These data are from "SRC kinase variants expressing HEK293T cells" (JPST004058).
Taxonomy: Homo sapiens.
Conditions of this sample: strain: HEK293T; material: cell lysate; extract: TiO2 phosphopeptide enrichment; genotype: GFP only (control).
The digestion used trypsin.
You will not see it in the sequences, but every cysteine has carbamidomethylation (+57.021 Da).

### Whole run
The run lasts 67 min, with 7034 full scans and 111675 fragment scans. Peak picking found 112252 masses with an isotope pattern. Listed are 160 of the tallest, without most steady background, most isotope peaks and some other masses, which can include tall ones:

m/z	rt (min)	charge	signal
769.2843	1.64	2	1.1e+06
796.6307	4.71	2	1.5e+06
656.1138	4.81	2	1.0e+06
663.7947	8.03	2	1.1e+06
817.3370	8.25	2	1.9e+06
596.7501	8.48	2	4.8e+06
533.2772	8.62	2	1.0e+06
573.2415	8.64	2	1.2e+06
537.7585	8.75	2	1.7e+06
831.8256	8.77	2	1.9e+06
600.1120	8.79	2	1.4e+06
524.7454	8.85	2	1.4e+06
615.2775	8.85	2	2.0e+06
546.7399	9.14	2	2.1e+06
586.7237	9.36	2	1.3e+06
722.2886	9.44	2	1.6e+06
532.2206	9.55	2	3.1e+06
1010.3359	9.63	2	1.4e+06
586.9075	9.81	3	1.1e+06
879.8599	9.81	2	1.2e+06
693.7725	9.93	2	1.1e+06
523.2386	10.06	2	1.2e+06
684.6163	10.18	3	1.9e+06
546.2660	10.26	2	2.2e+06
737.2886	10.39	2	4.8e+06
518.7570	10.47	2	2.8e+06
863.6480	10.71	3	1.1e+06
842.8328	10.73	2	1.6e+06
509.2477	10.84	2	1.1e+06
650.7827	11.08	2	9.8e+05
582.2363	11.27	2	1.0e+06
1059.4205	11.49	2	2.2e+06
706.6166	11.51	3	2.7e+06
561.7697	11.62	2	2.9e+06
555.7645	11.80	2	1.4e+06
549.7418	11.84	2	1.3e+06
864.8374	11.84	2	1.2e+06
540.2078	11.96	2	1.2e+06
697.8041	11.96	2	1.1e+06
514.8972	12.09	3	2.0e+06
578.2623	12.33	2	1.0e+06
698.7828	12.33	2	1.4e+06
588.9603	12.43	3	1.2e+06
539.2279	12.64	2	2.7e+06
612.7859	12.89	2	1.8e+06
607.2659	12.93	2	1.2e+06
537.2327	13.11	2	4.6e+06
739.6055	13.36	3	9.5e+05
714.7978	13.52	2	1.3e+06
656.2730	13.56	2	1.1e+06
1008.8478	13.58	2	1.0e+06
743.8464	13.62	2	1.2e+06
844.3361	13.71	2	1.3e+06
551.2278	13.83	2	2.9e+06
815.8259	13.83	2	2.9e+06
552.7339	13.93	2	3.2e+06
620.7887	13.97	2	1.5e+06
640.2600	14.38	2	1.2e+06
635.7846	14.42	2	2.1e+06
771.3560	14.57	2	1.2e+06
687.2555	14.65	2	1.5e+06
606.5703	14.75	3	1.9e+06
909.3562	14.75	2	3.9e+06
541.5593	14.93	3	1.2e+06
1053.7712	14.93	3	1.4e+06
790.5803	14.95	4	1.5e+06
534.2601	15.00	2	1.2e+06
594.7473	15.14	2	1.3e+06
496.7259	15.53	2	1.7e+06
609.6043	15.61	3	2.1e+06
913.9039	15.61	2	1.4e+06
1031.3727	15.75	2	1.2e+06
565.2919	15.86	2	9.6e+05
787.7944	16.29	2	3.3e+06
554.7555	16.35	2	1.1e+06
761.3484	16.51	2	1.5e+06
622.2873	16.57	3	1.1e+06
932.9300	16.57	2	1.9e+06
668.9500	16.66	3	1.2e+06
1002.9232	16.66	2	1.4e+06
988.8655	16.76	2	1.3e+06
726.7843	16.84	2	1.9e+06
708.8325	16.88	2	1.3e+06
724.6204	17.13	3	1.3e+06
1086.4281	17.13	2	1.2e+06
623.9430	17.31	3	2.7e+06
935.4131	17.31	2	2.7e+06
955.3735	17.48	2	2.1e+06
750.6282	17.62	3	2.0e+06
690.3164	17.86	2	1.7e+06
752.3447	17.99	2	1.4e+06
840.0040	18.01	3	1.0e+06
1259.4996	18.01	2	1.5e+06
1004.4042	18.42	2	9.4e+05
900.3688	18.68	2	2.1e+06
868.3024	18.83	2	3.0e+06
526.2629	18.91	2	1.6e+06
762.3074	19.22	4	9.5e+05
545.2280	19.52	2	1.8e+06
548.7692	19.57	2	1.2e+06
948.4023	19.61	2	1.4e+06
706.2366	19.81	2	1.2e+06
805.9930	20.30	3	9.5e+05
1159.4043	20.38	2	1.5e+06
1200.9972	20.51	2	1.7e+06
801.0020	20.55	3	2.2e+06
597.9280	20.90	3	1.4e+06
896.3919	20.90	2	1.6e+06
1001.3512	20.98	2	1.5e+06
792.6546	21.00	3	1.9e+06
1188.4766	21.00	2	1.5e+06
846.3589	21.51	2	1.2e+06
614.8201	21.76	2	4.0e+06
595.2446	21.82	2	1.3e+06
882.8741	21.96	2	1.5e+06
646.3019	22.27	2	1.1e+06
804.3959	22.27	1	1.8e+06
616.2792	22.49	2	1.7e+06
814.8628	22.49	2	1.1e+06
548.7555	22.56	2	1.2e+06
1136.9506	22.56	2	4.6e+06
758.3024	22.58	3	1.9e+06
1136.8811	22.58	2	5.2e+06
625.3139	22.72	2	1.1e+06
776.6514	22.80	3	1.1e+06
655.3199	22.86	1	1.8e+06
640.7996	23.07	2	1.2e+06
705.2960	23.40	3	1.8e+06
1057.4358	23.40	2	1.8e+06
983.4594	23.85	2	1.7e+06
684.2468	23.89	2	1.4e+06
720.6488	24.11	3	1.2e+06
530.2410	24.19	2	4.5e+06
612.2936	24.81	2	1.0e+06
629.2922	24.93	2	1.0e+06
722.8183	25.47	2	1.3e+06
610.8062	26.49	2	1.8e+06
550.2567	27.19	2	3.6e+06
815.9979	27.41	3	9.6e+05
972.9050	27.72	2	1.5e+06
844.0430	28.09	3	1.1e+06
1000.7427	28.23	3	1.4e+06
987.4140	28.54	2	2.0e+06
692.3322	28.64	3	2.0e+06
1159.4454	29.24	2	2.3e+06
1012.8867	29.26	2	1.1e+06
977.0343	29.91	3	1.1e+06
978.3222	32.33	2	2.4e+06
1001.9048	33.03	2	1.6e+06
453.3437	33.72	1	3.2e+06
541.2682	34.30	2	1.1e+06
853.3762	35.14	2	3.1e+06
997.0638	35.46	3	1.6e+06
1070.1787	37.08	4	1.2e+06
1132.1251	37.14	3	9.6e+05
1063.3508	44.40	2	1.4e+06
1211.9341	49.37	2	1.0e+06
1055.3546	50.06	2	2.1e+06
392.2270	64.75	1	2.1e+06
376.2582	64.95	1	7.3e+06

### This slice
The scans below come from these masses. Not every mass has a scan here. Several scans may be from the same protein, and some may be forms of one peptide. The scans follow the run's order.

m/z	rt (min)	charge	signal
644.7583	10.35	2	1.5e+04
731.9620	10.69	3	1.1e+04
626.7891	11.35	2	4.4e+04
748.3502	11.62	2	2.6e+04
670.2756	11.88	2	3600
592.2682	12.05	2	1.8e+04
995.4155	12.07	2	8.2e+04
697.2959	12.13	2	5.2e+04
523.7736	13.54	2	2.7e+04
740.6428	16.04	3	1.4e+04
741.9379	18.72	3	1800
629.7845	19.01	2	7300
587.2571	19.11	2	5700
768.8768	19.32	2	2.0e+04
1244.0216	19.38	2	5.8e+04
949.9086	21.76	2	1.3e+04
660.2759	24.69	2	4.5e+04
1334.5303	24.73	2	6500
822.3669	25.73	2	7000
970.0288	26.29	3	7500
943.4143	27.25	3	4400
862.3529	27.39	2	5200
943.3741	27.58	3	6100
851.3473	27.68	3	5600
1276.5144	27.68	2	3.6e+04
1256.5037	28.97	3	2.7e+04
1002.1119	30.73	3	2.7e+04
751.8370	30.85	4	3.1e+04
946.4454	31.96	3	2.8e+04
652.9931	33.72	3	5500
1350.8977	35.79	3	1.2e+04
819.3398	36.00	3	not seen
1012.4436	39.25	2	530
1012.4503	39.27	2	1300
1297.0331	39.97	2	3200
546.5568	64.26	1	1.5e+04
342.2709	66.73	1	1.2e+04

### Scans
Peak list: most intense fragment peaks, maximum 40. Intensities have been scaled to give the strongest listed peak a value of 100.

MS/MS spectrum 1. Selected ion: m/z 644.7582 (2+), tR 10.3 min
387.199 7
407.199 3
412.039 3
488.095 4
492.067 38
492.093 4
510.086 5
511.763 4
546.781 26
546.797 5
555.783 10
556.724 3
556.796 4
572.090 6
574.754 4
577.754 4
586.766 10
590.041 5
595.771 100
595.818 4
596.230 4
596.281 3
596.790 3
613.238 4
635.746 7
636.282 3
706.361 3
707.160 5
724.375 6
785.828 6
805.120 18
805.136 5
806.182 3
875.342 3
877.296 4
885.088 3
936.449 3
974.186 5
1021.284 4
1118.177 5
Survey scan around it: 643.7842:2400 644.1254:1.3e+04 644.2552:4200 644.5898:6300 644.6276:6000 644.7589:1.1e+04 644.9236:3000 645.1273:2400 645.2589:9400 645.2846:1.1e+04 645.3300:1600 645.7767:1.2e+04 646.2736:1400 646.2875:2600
Fragment annotation: 387.199 is y3 +PDR, 877.296 is y6 +S(ph)RS(ph), 595.771 is precursor-H3PO4^2, 635.746 is precursor-H2O^2
Proposed sequence: APVSGS(ph)RS(ph)PDR
P(correct): 45%
Could also be: APVS(ph)GSRS(ph)PDR 15%
Same sequence; the site is what is uncertain.
Source protein: NF-kappa-B-activating protein (NKAP, Q8N5F7), if the peptide is right

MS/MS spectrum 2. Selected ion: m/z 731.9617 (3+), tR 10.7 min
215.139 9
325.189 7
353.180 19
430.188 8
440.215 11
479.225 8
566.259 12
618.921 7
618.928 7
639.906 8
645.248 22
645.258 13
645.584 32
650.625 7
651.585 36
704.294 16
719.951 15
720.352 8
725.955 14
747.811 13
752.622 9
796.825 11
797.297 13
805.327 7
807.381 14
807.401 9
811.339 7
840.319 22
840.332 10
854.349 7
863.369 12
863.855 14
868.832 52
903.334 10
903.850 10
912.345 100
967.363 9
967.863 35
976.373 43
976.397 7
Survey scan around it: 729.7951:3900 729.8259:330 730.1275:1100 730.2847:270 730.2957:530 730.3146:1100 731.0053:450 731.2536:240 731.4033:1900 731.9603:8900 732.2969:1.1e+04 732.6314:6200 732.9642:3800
Fragment annotation: 720.352 is y6, 807.381 is y7 +S, 840.319 is y15^2, 868.832 is y16^2 +G, 912.345 is y17^2 +S, 976.373 is y18^2 +Q, 704.294 is y13-H3PO4^2, 747.811 is y14-H3PO4^2, 903.334 is y17-H2O^2, 967.363 is y18-H2O^2, 967.863 is y18-NH3^2, 353.180 is b3-H2O, 440.215 is b4-H2O, 215.139 is a2, 725.955 is precursor-H2O^3
Proposed sequence: EIQSGSSSS(ph)DAEESSEDNKK
P(correct): 40%
Could also be: EIQSGSSS(ph)SDAEESSEDNKK 40%
Same sequence; the site is what is uncertain.
Source protein: Transcriptional regulator ATRX (ATRX, P46100)

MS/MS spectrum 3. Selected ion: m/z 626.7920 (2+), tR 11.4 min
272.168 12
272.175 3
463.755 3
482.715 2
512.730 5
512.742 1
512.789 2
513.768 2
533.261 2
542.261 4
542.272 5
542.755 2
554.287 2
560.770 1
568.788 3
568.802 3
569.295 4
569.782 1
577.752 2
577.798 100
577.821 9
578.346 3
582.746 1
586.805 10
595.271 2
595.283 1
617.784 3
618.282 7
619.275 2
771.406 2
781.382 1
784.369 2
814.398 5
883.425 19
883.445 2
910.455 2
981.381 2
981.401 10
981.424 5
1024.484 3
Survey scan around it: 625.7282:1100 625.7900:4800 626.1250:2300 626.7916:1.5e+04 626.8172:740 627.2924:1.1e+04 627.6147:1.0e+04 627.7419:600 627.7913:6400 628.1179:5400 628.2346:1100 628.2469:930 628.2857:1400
Fragment annotation: 272.168 is y2 +PR, 595.271 is y4 +RS(ph), 781.382 is y6 +SV, 512.730 is y8^2 +EN, 814.398 is b7, 981.401 is b8 +S(ph), 883.425 is b8-H3PO4, 577.798 is precursor-H3PO4^2, 617.784 is precursor-H2O^2, 618.282 is precursor-NH3^2
Proposed sequence: VEENSVRS(ph)PR
P(correct): 99%
Source protein: PHD finger protein 3 (PHF3, Q92576)

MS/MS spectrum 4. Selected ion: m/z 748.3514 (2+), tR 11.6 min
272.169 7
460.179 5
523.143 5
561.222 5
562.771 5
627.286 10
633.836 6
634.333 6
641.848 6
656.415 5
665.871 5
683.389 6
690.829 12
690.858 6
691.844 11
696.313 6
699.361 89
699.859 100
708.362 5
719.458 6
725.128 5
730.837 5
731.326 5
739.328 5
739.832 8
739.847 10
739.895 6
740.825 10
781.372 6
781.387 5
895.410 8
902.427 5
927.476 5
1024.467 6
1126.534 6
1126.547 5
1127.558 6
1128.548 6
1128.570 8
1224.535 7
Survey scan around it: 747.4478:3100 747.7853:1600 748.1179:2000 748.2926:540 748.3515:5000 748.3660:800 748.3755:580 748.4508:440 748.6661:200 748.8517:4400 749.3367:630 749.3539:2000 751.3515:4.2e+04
Relative to scan 3, this peptide measures about 243.12 Da heavier. Recurring here: scan 3's y2 and y6. Shifted by that mass: that scan's b8 to 1224.535 (b10 here).
Fragment annotation: 272.169 is y2 +PR, 781.372 is y6, 895.410 is y7 +N, 1024.467 is y8 +E, 690.829 is y11^2 +KVE, 1224.535 is b10, 683.389 is y6-H3PO4, 641.848 is y11-H3PO4^2, 1126.547 is b10-H3PO4, 699.361 is precursor-H3PO4^2, 739.832 is precursor-NH3^2, 699.859 is precursor-H3PO4^2 M+1, 1127.558 is b10-H3PO4 M+1, 1128.570 is b10-H3PO4 M+2
Proposed sequence: DKVEENSVRS(ph)PR
P(correct): 80%
Could also be: DKVEENS(ph)VRSPR 5%
Same sequence; the site is what is uncertain.
Source protein: PHD finger protein 3 (PHF3, Q92576)

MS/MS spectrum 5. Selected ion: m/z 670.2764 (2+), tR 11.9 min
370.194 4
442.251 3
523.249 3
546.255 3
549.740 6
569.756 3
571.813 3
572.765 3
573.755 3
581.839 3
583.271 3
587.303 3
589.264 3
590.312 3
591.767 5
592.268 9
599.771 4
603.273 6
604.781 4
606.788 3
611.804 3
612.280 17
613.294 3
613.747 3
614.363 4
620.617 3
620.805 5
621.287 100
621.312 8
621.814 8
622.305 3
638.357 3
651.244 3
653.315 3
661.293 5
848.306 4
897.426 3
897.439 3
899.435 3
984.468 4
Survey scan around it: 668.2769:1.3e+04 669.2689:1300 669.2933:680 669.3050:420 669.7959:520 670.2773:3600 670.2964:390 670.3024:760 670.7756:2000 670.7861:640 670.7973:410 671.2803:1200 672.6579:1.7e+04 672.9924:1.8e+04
Fragment annotation: 638.357 is y5, 897.426 is y8 +GSD, 984.468 is y9 +S, 621.287 is precursor-H3PO4^2
Proposed sequence: S(ph)STSGSDFDTKK
P(correct): 65%
Could also be: SS(ph)TSGSDFDTKK 20%; SST(ph)SGSDFDTKK 5%
Same sequence; the site is what is uncertain.
Source protein: Transcriptional regulator ATRX (ATRX, P46100)

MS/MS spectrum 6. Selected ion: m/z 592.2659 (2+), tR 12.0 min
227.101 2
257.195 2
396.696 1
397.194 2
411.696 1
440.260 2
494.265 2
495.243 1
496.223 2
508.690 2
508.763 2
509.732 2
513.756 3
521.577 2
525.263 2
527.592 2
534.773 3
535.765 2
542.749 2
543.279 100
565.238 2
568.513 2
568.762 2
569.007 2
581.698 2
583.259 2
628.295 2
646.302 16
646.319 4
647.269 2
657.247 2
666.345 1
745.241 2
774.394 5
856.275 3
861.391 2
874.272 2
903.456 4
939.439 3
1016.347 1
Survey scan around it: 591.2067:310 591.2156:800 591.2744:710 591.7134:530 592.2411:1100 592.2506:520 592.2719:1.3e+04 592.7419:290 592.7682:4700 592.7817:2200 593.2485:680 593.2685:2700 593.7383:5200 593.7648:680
Fragment annotation: 646.302 is y6, 774.394 is y7 +K, 903.456 is y8 +E, 508.763 is y9^2 +L, 628.295 is y6-H2O, 666.345 is b6-H3PO4, 939.439 is b9-H3PO4, 543.279 is precursor-H3PO4^2, 583.259 is precursor-H2O^2, 227.101 is int PE
Proposed sequence: S(ph)LEKPEGSEK
P(correct): 99%
Source protein: PHD finger protein 3 (PHF3, Q92576)

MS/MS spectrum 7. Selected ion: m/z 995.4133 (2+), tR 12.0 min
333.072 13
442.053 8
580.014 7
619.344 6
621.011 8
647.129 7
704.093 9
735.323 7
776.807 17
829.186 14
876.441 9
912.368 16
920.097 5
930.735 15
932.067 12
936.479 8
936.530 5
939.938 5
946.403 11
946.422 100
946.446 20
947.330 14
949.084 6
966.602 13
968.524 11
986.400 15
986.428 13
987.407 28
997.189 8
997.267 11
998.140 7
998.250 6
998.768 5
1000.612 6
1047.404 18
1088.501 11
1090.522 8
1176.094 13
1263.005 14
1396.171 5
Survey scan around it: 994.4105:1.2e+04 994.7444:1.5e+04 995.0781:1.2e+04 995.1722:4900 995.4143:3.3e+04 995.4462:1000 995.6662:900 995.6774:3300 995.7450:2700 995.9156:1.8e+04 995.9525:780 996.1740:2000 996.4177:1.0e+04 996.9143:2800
Fragment annotation: 876.441 is y9, 1088.501 is y11 +PD, 735.323 is b7, 946.422 is precursor-H3PO4^2, 986.400 is precursor-H2O^2
Proposed sequence: APVS(ph)GSRS(ph)PDREASGSGGR
P(correct): 30%
Could also be: APVSGS(ph)RS(ph)PDREASGSGGR 25%
Same sequence; the site is what is uncertain.
Source protein: NF-kappa-B-activating protein (NKAP, Q8N5F7), if the peptide is right

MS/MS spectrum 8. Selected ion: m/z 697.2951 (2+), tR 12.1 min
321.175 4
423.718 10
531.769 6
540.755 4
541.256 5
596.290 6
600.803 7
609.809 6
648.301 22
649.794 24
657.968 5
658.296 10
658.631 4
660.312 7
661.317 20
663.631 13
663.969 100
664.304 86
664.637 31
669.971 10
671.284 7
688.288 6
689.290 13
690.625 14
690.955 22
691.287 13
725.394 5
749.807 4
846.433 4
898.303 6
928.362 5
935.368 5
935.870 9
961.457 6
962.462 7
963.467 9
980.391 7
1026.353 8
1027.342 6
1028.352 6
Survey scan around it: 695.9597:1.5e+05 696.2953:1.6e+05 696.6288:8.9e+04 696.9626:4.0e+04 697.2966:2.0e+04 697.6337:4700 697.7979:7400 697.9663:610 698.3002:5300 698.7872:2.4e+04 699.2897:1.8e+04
Fragment annotation: 321.175 is y3 +SSK, 725.394 is y7, 540.755 is y12-H3PO4^2, 648.301 is precursor-H3PO4^2, 688.288 is precursor-H2O^2, 541.256 is y12-H3PO4^2 M+1
Proposed sequence: TNS(ph)GGGDGPHISSK
P(correct): 55%
Could also be: T(ph)NSGGGDGPHISSK 5%
Same sequence; the site is what is uncertain.
Source protein: RNA-binding protein 33 (RBM33, Q96EV2), if the peptide is right

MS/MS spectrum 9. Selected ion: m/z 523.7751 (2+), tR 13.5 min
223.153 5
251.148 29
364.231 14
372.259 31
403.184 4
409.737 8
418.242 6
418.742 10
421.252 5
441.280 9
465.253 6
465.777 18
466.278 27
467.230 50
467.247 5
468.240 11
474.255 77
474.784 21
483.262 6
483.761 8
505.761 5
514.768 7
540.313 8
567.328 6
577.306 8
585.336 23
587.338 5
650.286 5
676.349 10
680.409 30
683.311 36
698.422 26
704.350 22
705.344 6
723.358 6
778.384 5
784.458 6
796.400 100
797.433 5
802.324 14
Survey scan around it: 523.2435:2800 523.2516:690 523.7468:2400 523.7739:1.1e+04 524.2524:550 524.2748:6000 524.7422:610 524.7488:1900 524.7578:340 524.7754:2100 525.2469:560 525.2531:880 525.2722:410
Fragment annotation: 372.259 is y3 +PKK, 683.311 is y6 +GSS(ph), 796.400 is y7 +L, 467.230 is y8^2 +H, 251.148 is b2 +IH, 364.231 is b3 +L, 421.252 is b4 +G, 441.280 is y4-H3PO4, 585.336 is y6-H3PO4, 698.422 is y7-H3PO4, 778.384 is y7-H2O, 418.242 is y8-H3PO4^2, 577.306 is b6-H3PO4, 223.153 is a2, 474.784 is precursor-H3PO4^2, 514.768 is precursor-H2O^2
Proposed sequence: IHLGSS(ph)PKK
P(correct): 95%
Source protein: Kinetochore-associated protein DSN1 homolog (DSN1, Q9H410)

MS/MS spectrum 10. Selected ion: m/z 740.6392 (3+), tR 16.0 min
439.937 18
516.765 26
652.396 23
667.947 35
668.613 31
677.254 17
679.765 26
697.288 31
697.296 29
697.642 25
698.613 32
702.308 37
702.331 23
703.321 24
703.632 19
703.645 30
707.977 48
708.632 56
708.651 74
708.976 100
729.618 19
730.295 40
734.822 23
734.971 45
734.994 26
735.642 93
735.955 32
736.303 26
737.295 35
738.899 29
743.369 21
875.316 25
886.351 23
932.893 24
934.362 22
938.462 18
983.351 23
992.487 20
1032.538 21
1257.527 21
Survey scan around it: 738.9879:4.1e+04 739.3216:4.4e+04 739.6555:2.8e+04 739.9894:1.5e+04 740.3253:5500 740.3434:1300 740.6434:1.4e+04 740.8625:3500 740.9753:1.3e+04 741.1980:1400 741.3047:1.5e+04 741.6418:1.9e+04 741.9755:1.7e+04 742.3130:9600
Fragment annotation: 992.487 is y8, 932.893 is y16^2, 667.947 is y17^3 +H, 707.977 is precursor-H3PO4^3, 734.971 is precursor-NH3^3
Proposed sequence: MSHS(ph)SSSDTDINEIHTNHK
P(correct): 15%
Could also be: MSHSS(ph)SSDTDINEIHTNHK 10%; MSHSSSS(ph)DTDINEIHTNHK 10%; MSHSSS(ph)SDTDINEIHTNHK 10%
Same sequence; the site is what is uncertain.
Source protein: Transcriptional regulator ATRX (ATRX, P46100), if the peptide is right

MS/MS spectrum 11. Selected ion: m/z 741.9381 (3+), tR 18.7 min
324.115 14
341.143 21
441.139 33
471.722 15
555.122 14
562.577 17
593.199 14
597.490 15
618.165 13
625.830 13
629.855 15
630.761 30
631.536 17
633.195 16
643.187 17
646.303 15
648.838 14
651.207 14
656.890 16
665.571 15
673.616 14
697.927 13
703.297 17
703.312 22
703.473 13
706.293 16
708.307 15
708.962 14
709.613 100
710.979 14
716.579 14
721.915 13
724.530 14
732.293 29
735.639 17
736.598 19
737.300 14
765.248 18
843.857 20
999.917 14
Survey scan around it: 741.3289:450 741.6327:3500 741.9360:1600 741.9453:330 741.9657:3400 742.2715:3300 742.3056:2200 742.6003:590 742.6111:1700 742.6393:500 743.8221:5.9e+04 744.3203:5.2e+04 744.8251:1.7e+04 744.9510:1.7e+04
Fragment annotation: 471.722 is y8^2, 630.761 is y10^2 +HT(ph), 341.143 is b3 +NPE, 646.303 is y11-H3PO4^2, 324.115 is b3-NH3
Proposed sequence: NPEPDS(ph)DEHT(ph)PVEDEEPK
P(correct): 60%
Source protein: NF-kappa-B-activating protein (NKAP, Q8N5F7), if the peptide is right

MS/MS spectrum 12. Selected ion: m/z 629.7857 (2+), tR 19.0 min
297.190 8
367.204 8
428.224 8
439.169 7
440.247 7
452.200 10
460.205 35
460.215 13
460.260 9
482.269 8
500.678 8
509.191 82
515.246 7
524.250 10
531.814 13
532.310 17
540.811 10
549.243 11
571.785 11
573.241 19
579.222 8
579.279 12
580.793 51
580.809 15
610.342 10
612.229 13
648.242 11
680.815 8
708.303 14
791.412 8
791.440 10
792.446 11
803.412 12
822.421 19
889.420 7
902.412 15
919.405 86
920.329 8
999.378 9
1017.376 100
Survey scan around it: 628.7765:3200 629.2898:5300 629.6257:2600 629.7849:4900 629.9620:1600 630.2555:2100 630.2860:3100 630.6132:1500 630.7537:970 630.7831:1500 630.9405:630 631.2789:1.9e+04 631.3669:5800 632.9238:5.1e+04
Fragment annotation: 439.169 is y3 +S(ph)PR, 920.329 is y7, 1017.376 is y8 +P, 509.191 is y8^2, 573.241 is y9^2 +K, 428.224 is y4-H3PO4, 708.303 is y6-H3PO4, 919.405 is y8-H3PO4, 460.205 is y8-H3PO4^2, 500.678 is y8-NH3^2, 524.250 is y9-H3PO4^2, 889.420 is b8-H3PO4, 580.793 is precursor-H3PO4^2
Proposed sequence: IKPNLS(ph)SS(ph)PR
P(correct): 80%
Could also be: IKPNLSS(ph)S(ph)PR 10%; IKPNLS(ph)S(ph)SPR 5%
Same sequence; the site is what is uncertain.
Source protein: Isoform 3 of Ligand-dependent corepressor (LCOR, Q96JN0-3)

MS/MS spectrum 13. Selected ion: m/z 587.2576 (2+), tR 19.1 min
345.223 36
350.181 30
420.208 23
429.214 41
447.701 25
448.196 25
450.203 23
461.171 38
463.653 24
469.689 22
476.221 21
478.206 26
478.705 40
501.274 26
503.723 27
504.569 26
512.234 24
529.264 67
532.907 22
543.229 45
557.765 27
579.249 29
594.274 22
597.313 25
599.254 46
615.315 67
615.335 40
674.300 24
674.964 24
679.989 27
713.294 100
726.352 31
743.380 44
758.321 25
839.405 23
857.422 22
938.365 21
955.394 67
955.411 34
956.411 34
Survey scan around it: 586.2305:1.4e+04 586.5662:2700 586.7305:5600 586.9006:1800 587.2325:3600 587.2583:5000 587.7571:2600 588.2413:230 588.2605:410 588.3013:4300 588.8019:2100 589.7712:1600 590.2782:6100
Fragment annotation: 345.223 is y3 +LGR, 599.254 is y5 +SS(ph), 713.294 is y6 +N, 955.394 is y8 +NQ, 478.206 is y8^2, 501.274 is y5-H3PO4, 615.315 is y6-H3PO4, 743.380 is y7-H3PO4, 857.422 is y8-H3PO4, 938.365 is y8-NH3, 429.214 is y8-H3PO4^2, 469.689 is y8-NH3^2, 543.229 is y9-NH3^2
Proposed sequence: AFNQNSS(ph)LGR
P(correct): 70%
Could also be: AFNQNS(ph)SLGR 30%
Same sequence; the site is what is uncertain.
Source protein: Zinc finger protein 8 (ZNF8, P17098)

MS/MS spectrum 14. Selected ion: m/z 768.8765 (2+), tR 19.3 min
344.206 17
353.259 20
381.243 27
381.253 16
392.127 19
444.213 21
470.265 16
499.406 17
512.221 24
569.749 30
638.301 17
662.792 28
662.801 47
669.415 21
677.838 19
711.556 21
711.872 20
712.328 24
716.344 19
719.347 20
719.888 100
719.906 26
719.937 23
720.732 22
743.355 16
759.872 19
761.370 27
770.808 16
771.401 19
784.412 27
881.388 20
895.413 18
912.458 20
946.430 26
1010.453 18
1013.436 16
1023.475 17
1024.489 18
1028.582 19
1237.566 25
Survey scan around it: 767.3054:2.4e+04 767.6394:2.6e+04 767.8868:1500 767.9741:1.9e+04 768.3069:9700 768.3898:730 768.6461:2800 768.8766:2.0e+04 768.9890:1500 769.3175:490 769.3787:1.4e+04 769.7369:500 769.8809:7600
Fragment annotation: 638.301 is y5, 881.388 is y8 +DAG, 569.749 is y10^2 +QE, 1237.566 is y11 +V, 662.801 is y12^2 +S, 712.328 is y13^2 +V, 771.401 is b7, 912.458 is y9-H3PO4, 381.253 is b4-H2O, 719.888 is precursor-H3PO4^2, 759.872 is precursor-H2O^2, 444.213 is int SVQE
Proposed sequence: LVSVQEDAGKS(ph)PAR
P(correct): 99%
Source protein: 1-phosphatidylinositol 3-phosphate 5-kinase (PIKFYVE, Q9Y2I7)

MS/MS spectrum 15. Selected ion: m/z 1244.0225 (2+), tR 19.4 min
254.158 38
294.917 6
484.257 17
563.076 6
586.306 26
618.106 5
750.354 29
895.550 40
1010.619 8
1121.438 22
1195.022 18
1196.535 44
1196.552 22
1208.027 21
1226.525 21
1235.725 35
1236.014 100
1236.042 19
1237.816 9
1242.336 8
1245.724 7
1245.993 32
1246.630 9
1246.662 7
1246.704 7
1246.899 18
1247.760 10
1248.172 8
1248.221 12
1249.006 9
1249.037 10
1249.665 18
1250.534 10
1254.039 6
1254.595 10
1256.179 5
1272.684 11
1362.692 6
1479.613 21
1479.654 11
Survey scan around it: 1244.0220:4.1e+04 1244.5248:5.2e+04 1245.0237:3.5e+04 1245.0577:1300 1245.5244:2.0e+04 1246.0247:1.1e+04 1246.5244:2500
Fragment annotation: 750.354 is y6, 254.158 is b2 +RP, 484.257 is b4 +TE, 1479.613 is b13, 1121.438 is b19^2, 1195.022 is precursor-H3PO4^2
Proposed sequence: RPTET(ph)NPVTSNSDEECNETVK
P(correct): 30%
Could also be: RPTETNPVTS(ph)NSDEECNETVK 25%; RPTETNPVTSNS(ph)DEECNETVK 15%; RPTETNPVT(ph)SNSDEECNETVK 15%
Same sequence; the site is what is uncertain.
Source protein: Transcriptional regulator ATRX (ATRX, P46100)

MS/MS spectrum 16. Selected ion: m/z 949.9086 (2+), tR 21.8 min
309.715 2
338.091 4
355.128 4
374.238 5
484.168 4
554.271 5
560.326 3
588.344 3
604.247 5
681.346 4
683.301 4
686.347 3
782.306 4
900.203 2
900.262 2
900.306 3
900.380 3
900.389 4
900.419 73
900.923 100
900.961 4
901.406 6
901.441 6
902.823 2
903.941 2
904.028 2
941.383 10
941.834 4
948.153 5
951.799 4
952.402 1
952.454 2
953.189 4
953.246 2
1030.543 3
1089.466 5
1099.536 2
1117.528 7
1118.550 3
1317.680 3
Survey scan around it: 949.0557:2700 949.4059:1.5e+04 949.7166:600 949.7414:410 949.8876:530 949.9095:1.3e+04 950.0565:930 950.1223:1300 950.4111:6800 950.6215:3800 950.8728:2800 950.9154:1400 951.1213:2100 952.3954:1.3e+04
Fragment annotation: 374.238 is y3 +VQK, 560.326 is y4 +W, 1117.528 is y9, 782.306 is b6, 900.923 is precursor-H3PO4^2, 941.383 is precursor-NH3^2
Proposed sequence: S(ph)RQVCADPSEEWVQK
P(correct): 60%
Source protein: C-C motif chemokine 3 (CCL3, P10147), if the peptide is right

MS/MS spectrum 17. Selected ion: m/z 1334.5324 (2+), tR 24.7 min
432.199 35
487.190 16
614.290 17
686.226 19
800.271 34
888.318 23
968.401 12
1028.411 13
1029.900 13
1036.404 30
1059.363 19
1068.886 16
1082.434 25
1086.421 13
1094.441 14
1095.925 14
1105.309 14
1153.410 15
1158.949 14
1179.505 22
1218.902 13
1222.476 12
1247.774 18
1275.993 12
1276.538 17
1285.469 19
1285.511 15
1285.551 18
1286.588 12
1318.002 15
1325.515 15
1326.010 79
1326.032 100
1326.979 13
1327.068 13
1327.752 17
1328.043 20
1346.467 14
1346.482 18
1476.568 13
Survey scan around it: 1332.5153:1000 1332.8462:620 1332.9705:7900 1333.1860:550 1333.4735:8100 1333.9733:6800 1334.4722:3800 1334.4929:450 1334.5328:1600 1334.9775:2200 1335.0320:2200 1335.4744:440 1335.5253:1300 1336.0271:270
Fragment annotation: 432.199 is y3 +PCR, 686.226 is y5 +SS(ph), 800.271 is y6 +N, 1036.404 is y17^2, 1222.476 is y20^2 +QED, 1082.434 is b9, 1325.515 is precursor-H2O^2, 1326.010 is precursor-NH3^2
Proposed sequence: (pyro)-QLQEDQENNLQDNQTSNSS(ph)PCR
P(correct): 75%
Could also be: (pyro)-QLQEDQENNLQDNQTSNS(ph)SPCR 10%
Same sequence; the site is what is uncertain.
Source protein: PHD finger protein 3 (PHF3, Q92576)

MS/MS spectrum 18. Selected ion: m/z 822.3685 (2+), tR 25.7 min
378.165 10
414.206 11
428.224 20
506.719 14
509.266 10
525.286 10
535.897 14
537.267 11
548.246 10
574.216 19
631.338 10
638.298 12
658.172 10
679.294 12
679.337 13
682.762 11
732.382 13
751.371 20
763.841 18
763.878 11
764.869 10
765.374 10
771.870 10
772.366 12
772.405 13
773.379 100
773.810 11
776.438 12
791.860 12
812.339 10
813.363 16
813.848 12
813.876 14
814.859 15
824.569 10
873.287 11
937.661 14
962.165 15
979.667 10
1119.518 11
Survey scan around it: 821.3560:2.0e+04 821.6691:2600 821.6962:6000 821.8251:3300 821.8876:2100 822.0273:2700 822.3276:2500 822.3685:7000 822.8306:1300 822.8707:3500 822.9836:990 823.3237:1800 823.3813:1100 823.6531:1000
Fragment annotation: 631.338 is y5, 732.382 is y6 +T, 428.224 is b4-H3PO4, 525.286 is b5-H3PO4, 773.379 is precursor-H3PO4^2, 813.363 is precursor-H2O^2, 813.848 is precursor-NH3^2
Proposed sequence: RTTS(ph)PSSDTDLLDR
P(correct): 60%
Could also be: RTTSPSS(ph)DTDLLDR 10%; RTTSPS(ph)SDTDLLDR 5%; RTT(ph)SPSSDTDLLDR 5%
Same sequence; the site is what is uncertain.
Source protein: PHD finger protein 12 (PHF12, Q96QT6)

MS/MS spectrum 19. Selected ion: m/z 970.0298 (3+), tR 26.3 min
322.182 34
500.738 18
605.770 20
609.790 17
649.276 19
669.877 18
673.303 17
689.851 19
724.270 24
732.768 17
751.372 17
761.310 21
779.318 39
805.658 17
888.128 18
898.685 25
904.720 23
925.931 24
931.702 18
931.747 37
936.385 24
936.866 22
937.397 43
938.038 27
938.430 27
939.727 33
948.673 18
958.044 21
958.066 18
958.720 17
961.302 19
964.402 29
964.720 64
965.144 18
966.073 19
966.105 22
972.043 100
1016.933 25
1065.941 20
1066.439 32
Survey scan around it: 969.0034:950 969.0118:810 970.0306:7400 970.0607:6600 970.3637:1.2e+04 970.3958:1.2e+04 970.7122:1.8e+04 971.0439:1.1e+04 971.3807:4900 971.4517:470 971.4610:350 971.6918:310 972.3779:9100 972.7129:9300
Fragment annotation: 724.270 is y12^2, 936.385 is b8-H3PO4
Proposed sequence: CTLPEHES(ph)PSQDISDACEAES(ph)TER
P(correct): 25%
Could also be: CTLPEHES(ph)PSQDISDACEAEST(ph)ER 10%; CT(ph)LPEHESPSQDISDACEAES(ph)TER 10%
Same sequence; the site is what is uncertain.
Source protein: Leucine-rich repeat flightless-interacting protein 1 (LRRFIP1, Q32MZ4), if the peptide is right

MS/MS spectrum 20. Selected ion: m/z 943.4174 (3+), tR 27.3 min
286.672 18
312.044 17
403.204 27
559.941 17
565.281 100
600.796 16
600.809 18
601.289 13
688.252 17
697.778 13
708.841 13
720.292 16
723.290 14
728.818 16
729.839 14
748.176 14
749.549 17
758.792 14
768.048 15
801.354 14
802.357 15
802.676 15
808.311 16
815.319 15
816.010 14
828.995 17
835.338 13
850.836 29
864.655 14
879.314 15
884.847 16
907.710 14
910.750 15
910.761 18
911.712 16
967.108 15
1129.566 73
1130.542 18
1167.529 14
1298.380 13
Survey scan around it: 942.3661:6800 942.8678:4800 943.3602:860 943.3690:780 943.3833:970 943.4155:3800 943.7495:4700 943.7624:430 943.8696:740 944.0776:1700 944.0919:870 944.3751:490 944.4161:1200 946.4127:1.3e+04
Fragment annotation: 403.204 is y3 +NNR, 1129.566 is y10, 565.281 is y10^2, 600.796 is y11^2 +A, 708.841 is y13^2 +SE, 1167.529 is y21^2, 802.357 is y22^3 +A, 697.778 is b12-H2O^2, 801.354 is b15-H3PO4^2, 910.750 is precursor-H3PO4^3
Proposed sequence: KQS(ph)ATNLESEEDSEAPVDSTLNNNR
P(correct): 25%
Could also be: KQSATNLES(ph)EEDSEAPVDSTLNNNR 15%; KQSATNLESEEDS(ph)EAPVDSTLNNNR 10%; KQSAT(ph)NLESEEDSEAPVDSTLNNNR 10%
Same sequence; the site is what is uncertain.
Source protein: Glutamine and serine-rich protein 1 (QSER1, Q2KHR3), if the peptide is right

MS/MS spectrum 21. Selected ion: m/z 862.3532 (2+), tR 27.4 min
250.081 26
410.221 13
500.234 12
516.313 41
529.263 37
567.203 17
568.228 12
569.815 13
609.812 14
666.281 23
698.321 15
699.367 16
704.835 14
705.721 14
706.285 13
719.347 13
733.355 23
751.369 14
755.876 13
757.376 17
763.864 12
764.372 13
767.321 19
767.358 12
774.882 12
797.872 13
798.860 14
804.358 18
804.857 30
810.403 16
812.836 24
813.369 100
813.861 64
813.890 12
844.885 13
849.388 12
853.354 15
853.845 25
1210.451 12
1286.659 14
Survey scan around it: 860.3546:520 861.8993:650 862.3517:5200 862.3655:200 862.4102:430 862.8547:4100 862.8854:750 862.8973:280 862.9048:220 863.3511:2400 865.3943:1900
Fragment annotation: 516.313 is y4, 813.369 is precursor-H3PO4^2, 853.354 is precursor-H2O^2, 853.845 is precursor-NH3^2
Proposed sequence: RTTSPSS(ph)DT(ph)DLLDR
P(correct): 10%
Could also be: RTTS(ph)PSS(ph)DTDLLDR 10%; RTTS(ph)PSSDT(ph)DLLDR 10%; RTTS(ph)PS(ph)SDTDLLDR 5%
Same sequence; the site is what is uncertain.
Source protein: PHD finger protein 12 (PHF12, Q96QT6), if the peptide is right
Further peaks fit a co-eluting peptide: AAVEGTVEAGATVESTAC/2 at m/z 861.90, with 529.263 is b6, 666.281 is y6, 757.376 is b8, 767.321 is y7

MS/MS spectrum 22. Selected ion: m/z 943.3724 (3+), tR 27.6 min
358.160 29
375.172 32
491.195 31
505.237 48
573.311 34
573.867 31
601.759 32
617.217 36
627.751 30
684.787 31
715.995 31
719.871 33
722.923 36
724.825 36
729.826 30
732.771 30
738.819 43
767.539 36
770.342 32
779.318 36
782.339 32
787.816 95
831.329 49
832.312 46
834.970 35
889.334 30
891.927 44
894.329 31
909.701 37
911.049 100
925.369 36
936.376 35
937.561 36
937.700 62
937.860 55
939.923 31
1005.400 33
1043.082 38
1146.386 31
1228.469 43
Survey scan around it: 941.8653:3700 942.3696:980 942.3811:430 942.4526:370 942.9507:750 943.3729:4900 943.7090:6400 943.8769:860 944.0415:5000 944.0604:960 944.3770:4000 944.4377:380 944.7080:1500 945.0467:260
Fragment annotation: 889.334 is y15^2, 937.860 is y16^2 +P, 375.172 is b3 +CTL, 936.376 is b8-H2O, 738.819 is b13-H2O^2, 782.339 is b14-H2O^2, 937.700 is precursor-NH3^3
Proposed sequence: CTLPEHESPSQDISDACEAES(ph)TER
P(correct): 35%
Could also be: CTLPEHESPSQDISDACEAEST(ph)ER 10%; CTLPEHES(ph)PSQDISDACEAESTER 10%
Same sequence; the site is what is uncertain.
Source protein: Leucine-rich repeat flightless-interacting protein 1 (LRRFIP1, Q32MZ4), if the peptide is right

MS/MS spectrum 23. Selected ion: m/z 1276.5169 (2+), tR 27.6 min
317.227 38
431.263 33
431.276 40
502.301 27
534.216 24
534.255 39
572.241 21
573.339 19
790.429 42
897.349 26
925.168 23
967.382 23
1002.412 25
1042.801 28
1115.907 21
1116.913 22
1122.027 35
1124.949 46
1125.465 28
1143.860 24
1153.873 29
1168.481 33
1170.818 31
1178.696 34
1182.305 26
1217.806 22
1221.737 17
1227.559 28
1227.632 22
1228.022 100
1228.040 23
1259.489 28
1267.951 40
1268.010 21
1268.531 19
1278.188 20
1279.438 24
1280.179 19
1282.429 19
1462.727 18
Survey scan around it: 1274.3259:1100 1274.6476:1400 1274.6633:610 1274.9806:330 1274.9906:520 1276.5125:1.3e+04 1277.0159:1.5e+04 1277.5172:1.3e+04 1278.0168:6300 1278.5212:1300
Fragment annotation: 431.263 is y5, 502.301 is y6 +A, 573.339 is y7 +A, 1168.481 is y22^2, 897.349 is b8, 534.216 is b5-H2O, 1268.010 is precursor-NH3^2
Proposed sequence: ESSTFTDENPSETEES(ph)EAAGGIGK
P(correct): 85%
Source protein: Isoform 3 of Ligand-dependent corepressor (LCOR, Q96JN0-3)

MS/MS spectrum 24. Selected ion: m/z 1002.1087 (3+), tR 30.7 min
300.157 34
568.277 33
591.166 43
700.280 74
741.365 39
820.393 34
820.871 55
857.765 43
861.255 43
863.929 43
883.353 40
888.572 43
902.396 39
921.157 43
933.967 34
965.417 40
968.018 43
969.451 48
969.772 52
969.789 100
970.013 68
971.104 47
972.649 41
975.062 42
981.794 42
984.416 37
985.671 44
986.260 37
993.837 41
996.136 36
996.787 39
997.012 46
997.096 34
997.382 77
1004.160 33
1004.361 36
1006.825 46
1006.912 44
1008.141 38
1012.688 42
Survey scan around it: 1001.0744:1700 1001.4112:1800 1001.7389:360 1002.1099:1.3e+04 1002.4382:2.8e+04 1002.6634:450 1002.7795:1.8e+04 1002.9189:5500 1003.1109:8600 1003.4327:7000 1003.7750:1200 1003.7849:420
Fragment annotation: 902.396 is y24^3, 300.157 is b3 +ALD, 969.451 is precursor-H3PO4^3, 969.789 is precursor-H3PO4^3 M+1
Proposed sequence: ALDSNSLENDDLSAPGREPGHFNPES(ph)R
P(correct): 40%
Could also be: ALDSNSLENDDLS(ph)APGREPGHFNPESR 5%; ALDS(ph)NSLENDDLSAPGREPGHFNPESR 5%; ALDSNS(ph)LENDDLSAPGREPGHFNPESR 5%
Same sequence; the site is what is uncertain.
Source protein: Leucine-rich repeat flightless-interacting protein 1 (LRRFIP1, Q32MZ4), if the peptide is right

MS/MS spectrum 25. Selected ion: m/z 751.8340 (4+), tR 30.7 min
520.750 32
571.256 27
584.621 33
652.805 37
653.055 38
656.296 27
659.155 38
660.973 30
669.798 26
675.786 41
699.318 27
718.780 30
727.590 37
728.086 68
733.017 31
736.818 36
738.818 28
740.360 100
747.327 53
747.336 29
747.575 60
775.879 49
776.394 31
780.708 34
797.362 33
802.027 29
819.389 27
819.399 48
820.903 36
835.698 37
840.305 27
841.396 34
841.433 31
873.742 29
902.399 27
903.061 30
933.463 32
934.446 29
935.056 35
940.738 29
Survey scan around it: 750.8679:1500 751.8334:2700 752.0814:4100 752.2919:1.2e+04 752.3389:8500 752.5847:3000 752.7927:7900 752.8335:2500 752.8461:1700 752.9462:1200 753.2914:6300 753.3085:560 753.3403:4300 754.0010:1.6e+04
Fragment annotation: 520.750 is y9^2, 740.360 is y13^2, 775.879 is y14^2 +A, 819.389 is y15^2 +S, 933.463 is y17^2 +DL, 660.973 is y18^3 +D, 902.399 is y24^3, 940.738 is y25^3 +D, 747.327 is precursor-H2O^4, 747.575 is precursor-NH3^4
Proposed sequence: ALDSNS(ph)LENDDLSAPGREPGHFNPESR
P(correct): 45%
Could also be: ALDS(ph)NSLENDDLSAPGREPGHFNPESR 45%
Same sequence; the site is what is uncertain.
Source protein: Leucine-rich repeat flightless-interacting protein 1 (LRRFIP1, Q32MZ4)

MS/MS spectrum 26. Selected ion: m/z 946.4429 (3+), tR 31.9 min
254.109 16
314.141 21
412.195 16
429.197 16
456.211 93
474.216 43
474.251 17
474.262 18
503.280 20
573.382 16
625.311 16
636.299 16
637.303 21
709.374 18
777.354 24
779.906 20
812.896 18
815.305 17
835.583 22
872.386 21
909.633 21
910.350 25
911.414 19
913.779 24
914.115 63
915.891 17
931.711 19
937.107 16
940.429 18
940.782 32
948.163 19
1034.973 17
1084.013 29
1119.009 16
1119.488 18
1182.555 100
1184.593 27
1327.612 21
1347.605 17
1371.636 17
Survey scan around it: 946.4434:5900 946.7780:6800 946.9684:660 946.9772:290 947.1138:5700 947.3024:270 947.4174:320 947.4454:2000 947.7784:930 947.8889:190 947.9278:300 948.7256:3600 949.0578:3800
Fragment annotation: 503.280 is y4, 1034.973 is y19^2, 1182.555 is y22^2 +PTP, 474.216 is b5, 254.109 is b3-H2O, 456.211 is b5-H2O, 913.779 is precursor-H3PO4^3, 940.429 is precursor-H2O^3, 940.782 is precursor-NH3^3, 914.115 is precursor-H3PO4^3 M+1
Proposed sequence: PSSTTPTPLVSETGGNS(ph)PSDKVDNELK
P(correct): 35%
Could also be: PSSTTPTPLVSETGGNSPS(ph)DKVDNELK 15%
Same sequence; the site is what is uncertain.
Source protein: Glutamine and serine-rich protein 1 (QSER1, Q2KHR3), if the peptide is right

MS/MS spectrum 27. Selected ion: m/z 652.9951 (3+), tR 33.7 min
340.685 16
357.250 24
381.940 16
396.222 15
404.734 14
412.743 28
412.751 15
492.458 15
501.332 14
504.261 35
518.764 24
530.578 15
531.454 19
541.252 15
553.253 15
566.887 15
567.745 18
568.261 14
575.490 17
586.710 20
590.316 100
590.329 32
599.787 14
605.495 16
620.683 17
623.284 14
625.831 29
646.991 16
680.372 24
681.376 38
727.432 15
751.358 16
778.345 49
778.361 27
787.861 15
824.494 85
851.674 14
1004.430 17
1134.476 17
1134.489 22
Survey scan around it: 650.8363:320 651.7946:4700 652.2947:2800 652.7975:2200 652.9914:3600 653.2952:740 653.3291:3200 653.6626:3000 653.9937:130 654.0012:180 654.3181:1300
Fragment annotation: 357.250 is y3 +PLK, 727.432 is y6 +QEI, 824.494 is y7 +P, 412.751 is y7^2, 590.316 is y10^2 +PEE, 625.831 is y11^2 +A, 778.345 is b8, 1004.430 is b10 +PE, 680.372 is b8-H3PO4, 340.685 is b8-H3PO4^2, 646.991 is precursor-H2O^3, 396.222 is int PGLGA
Proposed sequence: SKS(ph)PGLGAPEEPQEIPLK
P(correct): 70%
Could also be: S(ph)KSPGLGAPEEPQEIPLK 20%
Same sequence; the site is what is uncertain.
Source protein: Sal-like protein 3 (SALL3, Q9BXA9)

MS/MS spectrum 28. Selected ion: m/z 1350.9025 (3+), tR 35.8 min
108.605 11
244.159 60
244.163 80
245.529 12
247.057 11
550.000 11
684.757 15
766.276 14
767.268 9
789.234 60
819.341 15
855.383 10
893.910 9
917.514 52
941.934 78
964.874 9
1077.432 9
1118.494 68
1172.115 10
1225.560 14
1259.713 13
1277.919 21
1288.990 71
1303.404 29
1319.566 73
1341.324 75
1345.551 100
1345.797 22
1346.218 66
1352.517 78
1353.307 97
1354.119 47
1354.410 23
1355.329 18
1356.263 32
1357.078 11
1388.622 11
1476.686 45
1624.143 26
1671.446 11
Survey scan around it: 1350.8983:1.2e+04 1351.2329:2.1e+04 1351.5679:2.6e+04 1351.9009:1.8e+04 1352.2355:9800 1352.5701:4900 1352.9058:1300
Fragment annotation: 244.163 is y2 +PK, 917.514 is y8, 1476.686 is y13, 1118.494 is y20^2, 789.234 is b6, 1624.143 is b28^2
Proposed sequence: YVES(ph)DDEKPLDDETVNEDASNENSENDITMQSLPK
P(correct): 45%
Could also be: Y(ph)VESDDEKPLDDETVNEDASNENSENDITMQSLPK 10%
Same sequence; the site is what is uncertain.
Source protein: Transcriptional regulator ATRX (ATRX, P46100), if the peptide is right

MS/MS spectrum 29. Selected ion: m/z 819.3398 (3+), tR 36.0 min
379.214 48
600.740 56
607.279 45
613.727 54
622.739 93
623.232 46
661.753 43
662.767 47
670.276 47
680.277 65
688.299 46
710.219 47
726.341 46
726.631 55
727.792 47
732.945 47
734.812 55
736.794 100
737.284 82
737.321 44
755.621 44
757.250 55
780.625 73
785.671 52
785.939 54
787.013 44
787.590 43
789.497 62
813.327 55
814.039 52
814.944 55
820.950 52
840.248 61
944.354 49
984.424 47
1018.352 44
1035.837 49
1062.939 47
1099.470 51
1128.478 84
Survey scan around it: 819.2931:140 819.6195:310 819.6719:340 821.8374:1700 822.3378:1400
Fragment annotation: 726.341 is y6, 984.424 is y8 +EE, 1099.470 is y9 +D, 622.739 is b11^2, 736.794 is b13^2 +LD, 613.727 is b11-H2O^2, 670.276 is b12-H2O^2, 727.792 is b13-H2O^2, 813.327 is precursor-H2O^3
Proposed sequence: S(ph)NMSVARSDDTLDEEDSFVMK
P(correct): 25%
Could also be: SNMS(ph)VARSDDTLDEEDSFVMK 20%; SNMSVARS(ph)DDTLDEEDSFVMK 10%
Same sequence; the site is what is uncertain.
Source protein: Death-associated protein kinase 1 (DAPK1, P53355), if the peptide is right

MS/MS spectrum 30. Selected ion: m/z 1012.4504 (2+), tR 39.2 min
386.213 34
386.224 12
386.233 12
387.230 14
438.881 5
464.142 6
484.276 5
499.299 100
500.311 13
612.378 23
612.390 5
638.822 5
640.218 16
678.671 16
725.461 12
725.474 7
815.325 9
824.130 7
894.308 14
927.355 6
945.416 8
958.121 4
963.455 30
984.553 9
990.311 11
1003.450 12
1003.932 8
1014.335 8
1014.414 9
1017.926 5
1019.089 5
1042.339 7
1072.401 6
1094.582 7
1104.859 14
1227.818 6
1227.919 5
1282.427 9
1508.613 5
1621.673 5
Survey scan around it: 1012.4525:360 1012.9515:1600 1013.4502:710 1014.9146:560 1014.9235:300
Fragment annotation: 386.213 is y3 +PNR, 499.299 is y4 +L, 612.378 is y5 +I, 725.461 is y6 +L, 1094.582 is y9-H2O, 1072.401 is b10-H3PO4, 1621.673 is b14-NH3, 963.455 is precursor-H3PO4^2, 1003.450 is precursor-H2O^2, 1003.932 is precursor-NH3^2
Proposed sequence: ESGNDT(ph)IDEEELILPNR
P(correct): 60%
Could also be: ES(ph)GNDTIDEEELILPNR 30%
Same sequence; the site is what is uncertain.
Source protein: PHD finger protein 3 (PHF3, Q92576)

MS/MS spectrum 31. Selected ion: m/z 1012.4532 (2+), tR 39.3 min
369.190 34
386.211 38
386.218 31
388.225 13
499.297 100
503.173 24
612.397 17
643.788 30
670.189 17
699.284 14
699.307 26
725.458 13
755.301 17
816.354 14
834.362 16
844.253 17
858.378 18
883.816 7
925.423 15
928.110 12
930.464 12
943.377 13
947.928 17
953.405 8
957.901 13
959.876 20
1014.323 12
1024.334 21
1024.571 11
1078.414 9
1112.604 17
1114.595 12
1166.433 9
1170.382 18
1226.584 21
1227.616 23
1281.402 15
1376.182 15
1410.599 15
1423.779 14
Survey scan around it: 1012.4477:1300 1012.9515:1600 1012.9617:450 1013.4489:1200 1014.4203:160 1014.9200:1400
Fragment annotation: 386.218 is y3 +PNR, 499.297 is y4 +L, 725.458 is y6 +LI, 1112.604 is y9 +EEE, 1227.616 is y10 +D, 947.928 is y16^2, 503.173 is b5, 1170.382 is b10, 369.190 is y3-NH3, 699.284 is b7-H3PO4, 943.377 is b9-H3PO4, 1024.334 is b9-NH3, 1281.402 is b11-H2O
Proposed sequence: ESGNDT(ph)IDEEELILPNR
P(correct): 90%
Could also be: ES(ph)GNDTIDEEELILPNR 10%
Same sequence; the site is what is uncertain.
Source protein: PHD finger protein 3 (PHF3, Q92576)

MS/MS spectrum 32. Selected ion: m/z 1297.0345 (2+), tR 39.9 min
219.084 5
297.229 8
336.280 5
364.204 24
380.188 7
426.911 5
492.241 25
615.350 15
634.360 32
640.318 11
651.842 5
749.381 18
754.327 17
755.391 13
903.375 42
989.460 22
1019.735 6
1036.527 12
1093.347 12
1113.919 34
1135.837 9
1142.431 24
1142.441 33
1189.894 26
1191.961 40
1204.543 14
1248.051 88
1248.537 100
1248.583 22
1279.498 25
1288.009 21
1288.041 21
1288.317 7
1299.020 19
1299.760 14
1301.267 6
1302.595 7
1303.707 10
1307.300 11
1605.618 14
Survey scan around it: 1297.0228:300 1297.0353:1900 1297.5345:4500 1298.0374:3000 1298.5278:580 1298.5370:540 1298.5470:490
Fragment annotation: 492.241 is y4, 754.327 is y6 +DF, 615.350 is b6-H2O, 1248.051 is precursor-H3PO4^2, 1288.041 is precursor-H2O^2
Proposed sequence: LVVGTYDSSNASDSEFS(ph)DFETSR
P(correct): 35%
Could also be: LVVGTYDSSNASDS(ph)EFSDFETSR 15%; LVVGTYDSSNAS(ph)DSEFSDFETSR 5%
Same sequence; the site is what is uncertain.
Source protein: Coiled-coil domain-containing protein 8 (CCDC8, Q9H0W5), if the peptide is right

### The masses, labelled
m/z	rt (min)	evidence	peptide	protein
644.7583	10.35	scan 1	APVSGS(ph)RS(ph)PDR (only a guess)	NKAP, if the peptide is right
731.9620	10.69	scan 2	EIQSGSSSS(ph)DAEESSEDNKK (site uncertain)	ATRX
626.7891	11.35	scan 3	VEENSVRS(ph)PR	PHF3
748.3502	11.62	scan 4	DKVEENSVRS(ph)PR (site uncertain)	PHF3
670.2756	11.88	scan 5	S(ph)STSGSDFDTKK (site uncertain)	ATRX
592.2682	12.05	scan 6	S(ph)LEKPEGSEK	PHF3
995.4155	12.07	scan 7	APVS(ph)GSRS(ph)PDREASGSGGR (only a guess)	NKAP, if the peptide is right
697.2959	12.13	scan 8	TNS(ph)GGGDGPHISSK (uncertain)	RBM33, if the peptide is right
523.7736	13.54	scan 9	IHLGSS(ph)PKK	DSN1
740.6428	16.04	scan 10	MSHS(ph)SSSDTDINEIHTNHK (only a guess)	ATRX, if the peptide is right
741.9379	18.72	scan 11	NPEPDS(ph)DEHT(ph)PVEDEEPK (uncertain)	NKAP, if the peptide is right
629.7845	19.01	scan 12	IKPNLS(ph)SS(ph)PR (site uncertain)	LCOR
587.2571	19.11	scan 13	AFNQNSS(ph)LGR (site uncertain)	ZNF8
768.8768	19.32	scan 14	LVSVQEDAGKS(ph)PAR	PIKFYVE
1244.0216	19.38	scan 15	RPTET(ph)NPVTSNSDEECNETVK (site uncertain)	ATRX
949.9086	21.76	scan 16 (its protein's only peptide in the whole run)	S(ph)RQVCADPSEEWVQK (uncertain)	CCL3, if the peptide is right (rests on one peptide)
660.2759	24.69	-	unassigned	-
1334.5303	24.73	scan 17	(pyro)-QLQEDQENNLQDNQTSNSS(ph)PCR (site uncertain)	PHF3
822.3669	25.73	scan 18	RTTS(ph)PSSDTDLLDR (site uncertain)	PHF12
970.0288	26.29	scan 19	CTLPEHES(ph)PSQDISDACEAES(ph)TER (only a guess)	LRRFIP1, if the peptide is right
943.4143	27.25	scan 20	KQS(ph)ATNLESEEDSEAPVDSTLNNNR (only a guess)	QSER1, if the peptide is right
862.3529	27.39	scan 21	RTTSPSS(ph)DT(ph)DLLDR (only a guess)	PHF12, if the peptide is right
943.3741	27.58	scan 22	CTLPEHESPSQDISDACEAES(ph)TER (only a guess)	LRRFIP1, if the peptide is right
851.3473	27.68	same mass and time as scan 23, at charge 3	ESSTFTDENPSETEES(ph)EAAGGIGK	LCOR
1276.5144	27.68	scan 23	ESSTFTDENPSETEES(ph)EAAGGIGK	LCOR
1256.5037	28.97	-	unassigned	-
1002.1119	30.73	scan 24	ALDSNSLENDDLSAPGREPGHFNPES(ph)R (only a guess)	LRRFIP1, if the peptide is right
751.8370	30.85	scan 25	ALDSNS(ph)LENDDLSAPGREPGHFNPESR (site uncertain)	LRRFIP1
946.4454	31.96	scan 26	PSSTTPTPLVSETGGNS(ph)PSDKVDNELK (only a guess)	QSER1, if the peptide is right
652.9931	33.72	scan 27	SKS(ph)PGLGAPEEPQEIPLK (site uncertain)	SALL3
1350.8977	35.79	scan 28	YVES(ph)DDEKPLDDETVNEDASNENSENDITMQSLPK (only a guess)	ATRX, if the peptide is right
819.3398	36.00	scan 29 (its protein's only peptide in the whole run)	S(ph)NMSVARSDDTLDEEDSFVMK (only a guess)	DAPK1, if the peptide is right (rests on one peptide)
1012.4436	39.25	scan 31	ESGNDT(ph)IDEEELILPNR (site uncertain)	PHF3
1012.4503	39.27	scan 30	ESGNDT(ph)IDEEELILPNR (site uncertain)	PHF3
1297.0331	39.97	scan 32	LVVGTYDSSNASDSEFS(ph)DFETSR (only a guess)	CCDC8, if the peptide is right
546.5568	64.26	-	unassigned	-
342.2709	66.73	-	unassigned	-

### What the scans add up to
- Scans 2, 5 and 15: 3 peptides of Transcriptional regulator ATRX (ATRX, P46100). These scans cover residues 666-686, 783-794 and 1148-1167 of its 2492 residues. Scans 10 and 28 may belong here too.
- Scans 3, 4, 6, 17, 30 and 31: 5 peptides of PHD finger protein 3 (PHF3, Q92576). These scans cover residues 96-112, 116-127, 1084-1093 and 1596-1617 of its 2039 residues.
- Scans 12 and 23: 2 peptides of Isoform 3 of Ligand-dependent corepressor (LCOR, Q96JN0-3). These scans cover residues 598-607 and 749-772 of its 1557 residues.